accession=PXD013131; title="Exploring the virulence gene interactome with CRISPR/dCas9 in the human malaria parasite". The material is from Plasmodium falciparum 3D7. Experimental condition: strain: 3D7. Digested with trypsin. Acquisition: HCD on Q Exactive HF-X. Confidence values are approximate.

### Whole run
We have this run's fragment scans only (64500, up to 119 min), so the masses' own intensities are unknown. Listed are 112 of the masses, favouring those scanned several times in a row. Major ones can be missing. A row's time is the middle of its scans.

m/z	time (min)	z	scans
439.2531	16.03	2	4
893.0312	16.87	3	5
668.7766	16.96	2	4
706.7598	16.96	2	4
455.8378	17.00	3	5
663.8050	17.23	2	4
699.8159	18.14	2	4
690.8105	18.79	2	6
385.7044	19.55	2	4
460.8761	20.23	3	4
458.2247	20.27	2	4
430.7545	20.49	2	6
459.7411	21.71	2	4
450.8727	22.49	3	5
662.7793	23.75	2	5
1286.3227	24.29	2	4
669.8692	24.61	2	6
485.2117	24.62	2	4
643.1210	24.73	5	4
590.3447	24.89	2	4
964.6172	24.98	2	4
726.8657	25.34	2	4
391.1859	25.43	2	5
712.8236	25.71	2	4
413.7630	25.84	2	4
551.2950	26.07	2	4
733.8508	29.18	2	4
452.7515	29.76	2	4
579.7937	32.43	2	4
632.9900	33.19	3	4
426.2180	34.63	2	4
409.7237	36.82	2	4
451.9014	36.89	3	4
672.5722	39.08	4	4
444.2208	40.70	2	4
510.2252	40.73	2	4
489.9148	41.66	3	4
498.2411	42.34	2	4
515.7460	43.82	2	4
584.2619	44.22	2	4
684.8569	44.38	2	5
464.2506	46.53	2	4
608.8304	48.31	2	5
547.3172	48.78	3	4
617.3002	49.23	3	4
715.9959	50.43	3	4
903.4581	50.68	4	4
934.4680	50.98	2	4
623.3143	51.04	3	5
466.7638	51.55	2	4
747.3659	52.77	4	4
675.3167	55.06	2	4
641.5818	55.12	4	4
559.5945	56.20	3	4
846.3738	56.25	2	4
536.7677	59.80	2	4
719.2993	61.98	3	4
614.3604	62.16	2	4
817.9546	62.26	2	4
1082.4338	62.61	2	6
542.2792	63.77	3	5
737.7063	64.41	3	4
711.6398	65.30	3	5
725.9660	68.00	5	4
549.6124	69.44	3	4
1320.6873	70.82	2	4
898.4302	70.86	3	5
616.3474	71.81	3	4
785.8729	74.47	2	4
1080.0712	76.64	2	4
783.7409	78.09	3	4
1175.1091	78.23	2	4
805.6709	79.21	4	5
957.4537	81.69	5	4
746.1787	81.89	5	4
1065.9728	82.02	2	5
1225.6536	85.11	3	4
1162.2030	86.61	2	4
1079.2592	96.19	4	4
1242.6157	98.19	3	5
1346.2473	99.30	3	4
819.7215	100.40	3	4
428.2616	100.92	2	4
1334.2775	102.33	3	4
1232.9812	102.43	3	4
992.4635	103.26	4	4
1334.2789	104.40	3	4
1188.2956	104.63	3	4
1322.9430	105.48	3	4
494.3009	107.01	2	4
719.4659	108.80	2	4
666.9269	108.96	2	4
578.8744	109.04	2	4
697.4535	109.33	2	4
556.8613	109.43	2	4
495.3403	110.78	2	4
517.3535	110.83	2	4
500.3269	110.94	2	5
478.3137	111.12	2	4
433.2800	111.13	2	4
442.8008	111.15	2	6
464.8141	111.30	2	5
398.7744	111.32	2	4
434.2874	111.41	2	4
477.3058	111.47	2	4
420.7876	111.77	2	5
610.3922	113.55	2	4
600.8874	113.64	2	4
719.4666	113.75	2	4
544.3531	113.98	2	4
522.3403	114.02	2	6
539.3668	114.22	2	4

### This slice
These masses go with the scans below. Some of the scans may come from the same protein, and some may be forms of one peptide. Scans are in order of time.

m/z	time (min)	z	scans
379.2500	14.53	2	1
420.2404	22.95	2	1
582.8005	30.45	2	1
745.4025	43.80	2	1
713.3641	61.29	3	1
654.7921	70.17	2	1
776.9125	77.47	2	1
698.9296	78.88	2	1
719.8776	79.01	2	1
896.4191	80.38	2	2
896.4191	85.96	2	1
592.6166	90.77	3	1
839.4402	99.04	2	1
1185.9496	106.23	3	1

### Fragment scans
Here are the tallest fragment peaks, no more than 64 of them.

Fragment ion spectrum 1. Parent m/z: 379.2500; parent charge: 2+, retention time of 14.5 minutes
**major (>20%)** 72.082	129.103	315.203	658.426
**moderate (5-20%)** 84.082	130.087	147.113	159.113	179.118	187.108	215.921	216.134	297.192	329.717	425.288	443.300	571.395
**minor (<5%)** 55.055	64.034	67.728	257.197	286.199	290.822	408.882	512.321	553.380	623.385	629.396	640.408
Top hit: VSKKPAK (99%)
From: Histone H2B (PF3D7_1105100, Q8IIV1)
Peak annotations: 72.08 [imm V]; 84.08 [imm K-NH3]; 129.10 [y1-H2O]; 130.09 [y1-NH3]; 147.11 [y1]; 159.11 [a2]; 187.11 [b2]; 216.13 [internal-SK]; 257.20 [internal-KK]; 286.20 [y5^2]; 297.19 [b3-H2O]; 315.20 [b3]; 329.72 [y6^2]; 425.29 [b4-H2O]; 443.30 [b4]; 571.40 [y5]; 658.43 [y6]

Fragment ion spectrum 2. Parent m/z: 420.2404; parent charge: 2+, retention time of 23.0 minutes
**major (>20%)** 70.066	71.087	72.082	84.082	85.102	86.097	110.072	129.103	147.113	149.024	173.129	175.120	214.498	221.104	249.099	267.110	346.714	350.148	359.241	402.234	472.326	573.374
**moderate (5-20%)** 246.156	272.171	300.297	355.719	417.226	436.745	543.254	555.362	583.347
Top hit: EHTLLAR (99%)
From: Translation elongation factor EF-1, subunit alpha, putative (PF3D7_1123400, Q8IIC9)
Peak annotations: 86.10 [imm L/I]; 110.07 [imm H]; 175.12 [y1]; 246.16 [y2]; 249.10 [b2-H2O]; 267.11 [b2]; 346.71 [y6-H2O^2]; 350.15 [b3-H2O]; 355.72 [y6^2]; 359.24 [y3]; 472.33 [y4]; 555.36 [y5-H2O]; 573.37 [y5]

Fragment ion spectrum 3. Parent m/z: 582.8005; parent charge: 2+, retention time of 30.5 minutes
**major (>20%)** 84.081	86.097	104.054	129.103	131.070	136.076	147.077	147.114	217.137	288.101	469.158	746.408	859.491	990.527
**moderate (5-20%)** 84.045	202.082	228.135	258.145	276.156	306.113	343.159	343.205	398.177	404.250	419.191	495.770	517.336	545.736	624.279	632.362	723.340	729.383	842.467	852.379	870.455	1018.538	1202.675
Top hit: SSMLNDLKEK (99%)
From: V-type proton ATPase subunit C (PF3D7_0106100, Q8I280)
Peak annotations: 84.05 [imm E-H2O]; 84.08 [imm K-NH3]; 86.10 [imm L/I]; 104.05 [imm M]; 129.10 [y1-H2O]; 147.08 [a2]; 147.11 [y1]; 228.14 [internal-LN]; 258.15 [y2-H2O]; 276.16 [y2]; 288.10 [b3-H2O]; 306.11 [b3]; 343.16 [internal-LND]; 404.25 [y3]; 495.77 [y8^2]; 517.34 [y4]; 632.36 [y5]; 729.38 [y6-NH3]; 746.41 [y6]; 842.47 [y7-NH3]; 859.49 [y7]; 990.53 [y8]

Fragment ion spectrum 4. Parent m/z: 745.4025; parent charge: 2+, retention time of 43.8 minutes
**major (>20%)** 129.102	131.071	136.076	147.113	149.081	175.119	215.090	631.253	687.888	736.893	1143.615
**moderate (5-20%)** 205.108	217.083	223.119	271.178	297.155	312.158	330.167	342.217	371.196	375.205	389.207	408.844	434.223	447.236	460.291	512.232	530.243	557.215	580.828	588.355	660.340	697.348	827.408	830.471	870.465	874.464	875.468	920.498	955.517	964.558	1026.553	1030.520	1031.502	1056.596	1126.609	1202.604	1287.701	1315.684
Top hit: DTLSSREIQTAIR (99%)
From: Histone H2B (PF3D7_1105100, Q8IIV1)
Peak annotations: 175.12 [y1]; 217.08 [b2]; 271.18 [y2-NH3]; 312.16 [b3-H2O]; 330.17 [b3]; 342.22 [y3-NH3]; 371.20 [internal-EIQ]; 389.21 [internal-TLSS]; 460.29 [y4]; 580.83 [y10^2]; 588.36 [y5]; 660.34 [b6]; 687.89 [y12^2]; 736.89 [precursor-NH3^2]; 830.47 [y7]; 1030.52 [b9]; 1056.60 [y9-NH3]; 1143.62 [y10-NH3]; 1202.60 [b11]; 1287.70 [a12]; 1315.68 [b12]

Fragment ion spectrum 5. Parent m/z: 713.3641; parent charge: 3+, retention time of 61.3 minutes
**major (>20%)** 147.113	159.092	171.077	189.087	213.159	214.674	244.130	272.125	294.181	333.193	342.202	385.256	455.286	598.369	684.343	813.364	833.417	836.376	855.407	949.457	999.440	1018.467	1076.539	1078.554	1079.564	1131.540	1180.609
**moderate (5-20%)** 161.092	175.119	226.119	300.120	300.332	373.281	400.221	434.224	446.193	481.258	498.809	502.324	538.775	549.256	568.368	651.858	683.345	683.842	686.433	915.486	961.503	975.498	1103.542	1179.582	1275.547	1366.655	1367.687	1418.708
Top hit: STEQFKDLIDKDGNTLWK (99%)
From: V-type proton ATPase subunit C (PF3D7_0106100, Q8I280)
Peak annotations: 147.11 [y1]; 159.09 [imm W]; 161.09 [a2]; 171.08 [b2-H2O]; 189.09 [b2]; 300.12 [b3-H2O]; 333.19 [y2]; 342.20 [internal-DLI]; 446.19 [b4]; 481.26 [y8^2]; 538.78 [y9^2]; 651.86 [y11^2]; 833.42 [y7]; 836.38 [b7]; 949.46 [b8]; 961.50 [y8]; 975.50 [y16^2]; 1076.54 [y9]

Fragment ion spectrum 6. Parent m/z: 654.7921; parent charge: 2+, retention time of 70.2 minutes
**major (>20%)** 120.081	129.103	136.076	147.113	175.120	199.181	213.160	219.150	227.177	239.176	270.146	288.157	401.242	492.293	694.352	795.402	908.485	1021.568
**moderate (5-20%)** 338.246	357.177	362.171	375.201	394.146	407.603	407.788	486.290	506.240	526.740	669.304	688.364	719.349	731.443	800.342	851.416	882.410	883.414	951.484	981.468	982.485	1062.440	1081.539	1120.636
Top hit: VFDFMYMNNK (99%)
From: WD repeat-containing protein (PF3D7_1443400, Q8IL37)
Peak annotations: 120.08 [imm F]; 129.10 [y1-H2O]; 136.08 [imm Y]; 147.11 [y1]; 219.15 [a2]; 362.17 [b3]; 375.20 [y3]; 394.15 [internal-DFM]; 506.24 [y4]; 669.30 [y5]; 800.34 [y6]; 1062.44 [y8]

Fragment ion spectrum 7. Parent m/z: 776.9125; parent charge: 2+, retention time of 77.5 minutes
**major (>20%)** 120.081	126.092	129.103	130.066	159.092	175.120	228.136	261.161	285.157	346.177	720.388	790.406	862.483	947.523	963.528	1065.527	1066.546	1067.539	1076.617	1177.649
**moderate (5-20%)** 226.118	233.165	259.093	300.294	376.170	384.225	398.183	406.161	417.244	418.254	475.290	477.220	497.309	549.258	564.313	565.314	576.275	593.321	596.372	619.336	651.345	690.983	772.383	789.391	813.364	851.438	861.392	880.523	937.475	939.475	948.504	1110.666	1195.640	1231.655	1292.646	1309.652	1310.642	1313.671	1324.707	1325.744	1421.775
Top hit: MPFTLTPSQYLVR (99%)
From: Plasmepsin IX (PMIX, Q8ILG2)
Peak annotations: 120.08 [imm F]; 175.12 [y1]; 346.18 [internal-PFT]; 376.17 [b3]; 477.22 [b4]; 862.48 [y7]; 963.53 [y8]; 1076.62 [y9]; 1177.65 [y10]; 1421.78 [y12]

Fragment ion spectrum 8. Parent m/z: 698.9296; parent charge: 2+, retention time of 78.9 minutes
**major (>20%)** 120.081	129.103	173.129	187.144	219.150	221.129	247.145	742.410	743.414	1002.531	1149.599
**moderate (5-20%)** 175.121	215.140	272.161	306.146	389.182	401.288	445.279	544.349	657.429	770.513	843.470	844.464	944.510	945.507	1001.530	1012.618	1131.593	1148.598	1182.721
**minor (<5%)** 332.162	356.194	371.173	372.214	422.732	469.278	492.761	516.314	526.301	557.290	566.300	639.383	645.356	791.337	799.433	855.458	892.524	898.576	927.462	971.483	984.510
Top hit: TLGINQLIVAINK (90%)
From: Translation elongation factor EF-1, subunit alpha, putative (PF3D7_1123400, Q8IIC9)
Peak annotations: 129.10 [y1-H2O]; 187.14 [a2]; 215.14 [b2]; 272.16 [b3]; 445.28 [y4]; 544.35 [y5]; 657.43 [y6]; 770.51 [y7]; 898.58 [y8]; 1012.62 [y9]; 1182.72 [y11]

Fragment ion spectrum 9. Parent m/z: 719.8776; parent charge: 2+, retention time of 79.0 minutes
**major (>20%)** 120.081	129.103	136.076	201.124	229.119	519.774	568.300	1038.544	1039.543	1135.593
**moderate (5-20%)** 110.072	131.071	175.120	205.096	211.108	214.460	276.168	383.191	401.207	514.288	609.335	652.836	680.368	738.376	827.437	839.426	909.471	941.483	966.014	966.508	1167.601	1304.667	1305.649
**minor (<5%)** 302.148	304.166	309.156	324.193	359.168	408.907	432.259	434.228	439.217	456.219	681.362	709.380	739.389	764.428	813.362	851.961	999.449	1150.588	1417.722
Top hit: FGVPPNFASFSIR (99%)
From: V-type proton ATPase subunit C (PF3D7_0106100, Q8I280)
Peak annotations: 120.08 [imm F]; 175.12 [y1]; 201.12 [internal-SI]; 205.10 [b2]; 276.17 [a3]; 304.17 [b3]; 309.16 [internal-PPN]; 519.77 [y9^2]; 568.30 [y10^2]; 609.34 [y5]; 680.37 [y6]; 827.44 [y7]; 941.48 [y8]; 1038.54 [y9]; 1039.54 [y9 iso1]; 1135.59 [y10]

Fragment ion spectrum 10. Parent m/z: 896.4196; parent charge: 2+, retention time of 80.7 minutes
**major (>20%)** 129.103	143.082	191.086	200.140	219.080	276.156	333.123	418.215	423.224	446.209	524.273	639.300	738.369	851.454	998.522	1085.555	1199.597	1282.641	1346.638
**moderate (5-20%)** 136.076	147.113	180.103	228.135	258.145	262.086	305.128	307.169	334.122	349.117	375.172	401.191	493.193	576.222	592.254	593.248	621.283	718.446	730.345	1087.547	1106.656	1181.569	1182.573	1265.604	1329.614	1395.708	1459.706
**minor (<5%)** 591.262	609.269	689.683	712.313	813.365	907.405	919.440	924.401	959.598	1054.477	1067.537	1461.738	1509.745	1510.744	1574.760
Top hit: SMNIM[+15.9949]NSFLVDTFEK (99%)
From: Histone H2B (PF3D7_1105100, Q8IIV1)
Peak annotations: 129.10 [y1-H2O]; 147.11 [y1]; 191.09 [a2]; 200.14 [internal-NI-CO]; 219.08 [b2]; 228.14 [internal-NI]; 258.15 [y2-H2O]; 262.09 [internal-M[+15.9949]N]; 276.16 [y2]; 305.13 [a3]; 333.12 [b3]; 349.12 [internal-M[+15.9949]NS]; 375.17 [internal-NIM[+15.9949]]; 418.22 [a4]; 423.22 [y3]; 446.21 [b4]; 493.19 [internal-DTFE]; 524.27 [y4]; 576.22 [b5-NH3]; 593.25 [b5]; 639.30 [y5]; 738.37 [y6]; 851.45 [y7]; 998.52 [y8]; 1054.48 [b9]; 1067.54 [y9-H2O]; 1085.56 [y9]; 1182.57 [y10-NH3]; 1199.60 [y10]; 1282.64 [y11-CH4SO]; 1329.61 [y11-NH3]; 1346.64 [y11]; 1459.71 [y12]

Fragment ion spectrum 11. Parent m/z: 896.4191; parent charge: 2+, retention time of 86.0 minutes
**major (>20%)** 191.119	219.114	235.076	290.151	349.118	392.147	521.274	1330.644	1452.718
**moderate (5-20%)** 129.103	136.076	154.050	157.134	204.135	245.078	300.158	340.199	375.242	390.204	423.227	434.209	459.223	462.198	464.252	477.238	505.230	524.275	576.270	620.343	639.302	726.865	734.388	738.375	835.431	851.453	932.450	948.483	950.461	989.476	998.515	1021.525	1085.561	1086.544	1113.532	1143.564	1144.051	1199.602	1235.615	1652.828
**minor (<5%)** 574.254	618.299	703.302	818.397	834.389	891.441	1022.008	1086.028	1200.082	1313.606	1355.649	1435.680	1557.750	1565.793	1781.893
The same precursor as scan 10, but 5 min later. A modification may sit on another residue here, which would move the fragments between the two sites. The peaks in common include that scan's y3, y4, y5, y6, y7, y8, y9 and y10.
Top hit: SM[+15.9949]NIMNSFLVDTFEK (99%)
From: Histone H2B (PF3D7_1105100, Q8IIV1)
Peak annotations: 129.10 [y1-H2O]; 235.08 [b2]; 349.12 [b3]; 423.23 [y3]; 434.21 [a4]; 462.20 [b4]; 524.28 [y4]; 639.30 [y5]; 738.38 [y6]; 851.45 [y7]; 998.52 [y8]; 1085.56 [y9]; 1199.60 [y10]; 1313.61 [y11-NH3]; 1330.64 [y11]; 1557.75 [y13]
Probably co-isolated: FAAIDEFIESLPNKYDTNVGPYGK, charge 3, m/z 896.78; its peaks: 204.14 [y2]; 219.11 [b2]; 290.15 [b3]; 464.25 [y4]; 521.27 [y5]; 620.34 [y6]; 734.39 [y7]; 835.43 [y8]; 950.46 [y9]; 1113.53 [y10]; 1452.72 [y13]; 1652.83 [y15]

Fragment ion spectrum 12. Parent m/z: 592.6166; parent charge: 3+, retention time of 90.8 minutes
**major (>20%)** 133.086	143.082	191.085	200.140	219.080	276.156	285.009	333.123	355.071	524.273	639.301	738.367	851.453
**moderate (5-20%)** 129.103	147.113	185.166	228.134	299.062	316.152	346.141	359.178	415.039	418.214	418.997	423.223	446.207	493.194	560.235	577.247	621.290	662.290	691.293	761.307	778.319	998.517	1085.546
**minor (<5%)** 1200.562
Relative to scan 11, this peptide measures about 16.00 Da lighter. The peaks in common include that scan's y3, y4, y5, y6, y7, y8 and y9. Shifted by that mass: that scan's b2 to 219.08, b3 to 333.12, b4 to 446.21.
Top hit: SMNIMNSFLVDTFEK (99%)
From: Histone H2B (PF3D7_1105100, Q8IIV1)
Peak annotations: 129.10 [y1-H2O]; 147.11 [y1]; 191.09 [a2]; 200.14 [internal-NI-CO]; 219.08 [b2]; 228.13 [internal-NI]; 276.16 [y2]; 316.15 [internal-VDT]; 333.12 [b3]; 418.21 [a4]; 423.22 [y3]; 446.21 [b4]; 493.19 [internal-DTFE]; 524.27 [y4]; 577.25 [b5]; 621.29 [y5-H2O]; 639.30 [y5]; 691.29 [b6]; 738.37 [y6]; 761.31 [b7-NH3]; 778.32 [b7]; 851.45 [y7]; 998.52 [y8]; 1085.55 [y9]

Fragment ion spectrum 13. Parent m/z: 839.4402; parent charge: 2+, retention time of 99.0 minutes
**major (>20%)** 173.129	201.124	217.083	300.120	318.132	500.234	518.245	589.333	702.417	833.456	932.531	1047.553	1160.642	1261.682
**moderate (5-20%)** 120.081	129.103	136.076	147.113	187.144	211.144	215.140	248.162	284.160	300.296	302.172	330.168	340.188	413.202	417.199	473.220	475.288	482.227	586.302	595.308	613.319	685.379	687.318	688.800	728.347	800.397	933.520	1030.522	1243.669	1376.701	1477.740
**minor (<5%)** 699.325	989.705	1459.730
Top hit: SLTDTIDVMINNITK (99%)
From: V-type proton ATPase subunit C (PF3D7_0106100, Q8I280)
Peak annotations: 129.10 [y1-H2O]; 147.11 [y1]; 173.13 [a2]; 187.14 [internal-LT-CO]; 201.12 [b2]; 215.14 [internal-LT]; 217.08 [internal-TD]; 248.16 [y2]; 284.16 [b3-H2O]; 300.12 [internal-TDT-H2O]; 302.17 [b3]; 318.13 [internal-TDT]; 330.17 [internal-LTD]; 417.20 [b4]; 473.22 [internal-MINN]; 475.29 [y4]; 500.23 [b5-H2O]; 518.25 [b5]; 589.33 [y5]; 613.32 [b6-H2O]; 702.42 [y6]; 728.35 [b7-H2O]; 833.46 [y7]; 932.53 [y8]; 1030.52 [y9-NH3]; 1047.55 [y9]; 1160.64 [y10]; 1243.67 [y11-H2O]; 1261.68 [y11]; 1376.70 [y12]; 1459.73 [y13-H2O]; 1477.74 [y13]

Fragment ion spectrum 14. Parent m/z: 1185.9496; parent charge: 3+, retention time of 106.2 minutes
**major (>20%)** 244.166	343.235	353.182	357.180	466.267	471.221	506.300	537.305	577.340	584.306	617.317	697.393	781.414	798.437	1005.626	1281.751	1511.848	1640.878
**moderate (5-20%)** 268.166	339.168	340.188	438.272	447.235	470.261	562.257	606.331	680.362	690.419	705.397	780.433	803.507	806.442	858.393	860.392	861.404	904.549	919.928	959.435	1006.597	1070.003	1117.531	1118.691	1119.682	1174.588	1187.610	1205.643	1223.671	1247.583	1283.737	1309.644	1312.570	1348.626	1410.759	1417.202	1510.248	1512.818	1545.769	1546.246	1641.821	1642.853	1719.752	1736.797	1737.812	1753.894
Top hit: NLNEILTPQTVSETDFIETEYLTTLIAYVPK (98%)
From: V-type proton ATPase subunit C (PF3D7_0106100, Q8I280)
Peak annotations: 244.17 [y2]; 339.17 [internal-LNE-H2O]; 343.24 [y3]; 357.18 [internal-LNE]; 470.26 [internal-LNEI]; 471.22 [b4]; 506.30 [y4]; 577.34 [y5]; 584.31 [b5]; 680.36 [b6-NH3]; 690.42 [y6]; 697.39 [b6]; 780.43 [b7-H2O]; 781.41 [b7-NH3]; 798.44 [b7]; 803.51 [y7]; 904.55 [y8]; 1118.69 [y10]; 1205.64 [b11-H2O]; 1223.67 [b11]; 1281.75 [y11]; 1511.85 [y13]; 1640.88 [y14]

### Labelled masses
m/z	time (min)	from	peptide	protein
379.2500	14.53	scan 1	VSKKPAK	Histone H2B (Q8IIV1)
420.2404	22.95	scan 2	EHTLLAR	Translation elongation factor EF-1, subunit alpha, putative (Q8IIC9)
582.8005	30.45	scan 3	SSMLNDLKEK	V-type proton ATPase subunit C (Q8I280)
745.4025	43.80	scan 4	DTLSSREIQTAIR	Histone H2B (Q8IIV1)
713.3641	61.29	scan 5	STEQFKDLIDKDGNTLWK	V-type proton ATPase subunit C (Q8I280)
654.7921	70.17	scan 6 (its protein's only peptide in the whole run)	VFDFMYMNNK	WD repeat-containing protein (Q8IL37) (rests on one peptide)
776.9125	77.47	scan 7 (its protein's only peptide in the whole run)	MPFTLTPSQYLVR	PMIX (rests on one peptide)
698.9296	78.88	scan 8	TLGINQLIVAINK	Translation elongation factor EF-1, subunit alpha, putative (Q8IIC9)
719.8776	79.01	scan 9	FGVPPNFASFSIR	V-type proton ATPase subunit C (Q8I280)
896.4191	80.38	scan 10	SMNIM[+15.9949]NSFLVDTFEK	Histone H2B (Q8IIV1)
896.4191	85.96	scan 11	SM[+15.9949]NIMNSFLVDTFEK	Histone H2B (Q8IIV1)
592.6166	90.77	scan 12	SMNIMNSFLVDTFEK	Histone H2B (Q8IIV1)
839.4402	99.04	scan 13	SLTDTIDVMINNITK	V-type proton ATPase subunit C (Q8I280)
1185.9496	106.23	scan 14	NLNEILTPQTVSETDFIETEYLTTLIAYVPK	V-type proton ATPase subunit C (Q8I280)

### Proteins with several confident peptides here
- Scans 1, 4, 10, 11 and 12: 3 peptides of Histone H2B (PF3D7_1105100, Q8IIV1). These scans cover residues 2-8, 51-65 and 80-92 of its 117 residues.
- Scans 2 and 8: 2 peptides of Translation elongation factor EF-1, subunit alpha, putative (PF3D7_1123400, Q8IIC9). These scans cover residues 247-266 of its 555 residues.
- Scans 3, 5, 9, 13 and 14: 5 peptides of V-type proton ATPase subunit C (PF3D7_0106100, Q8I280). These scans cover residues 121-135, 144-153, 170-200, 221-238 and 322-334 of its 383 residues.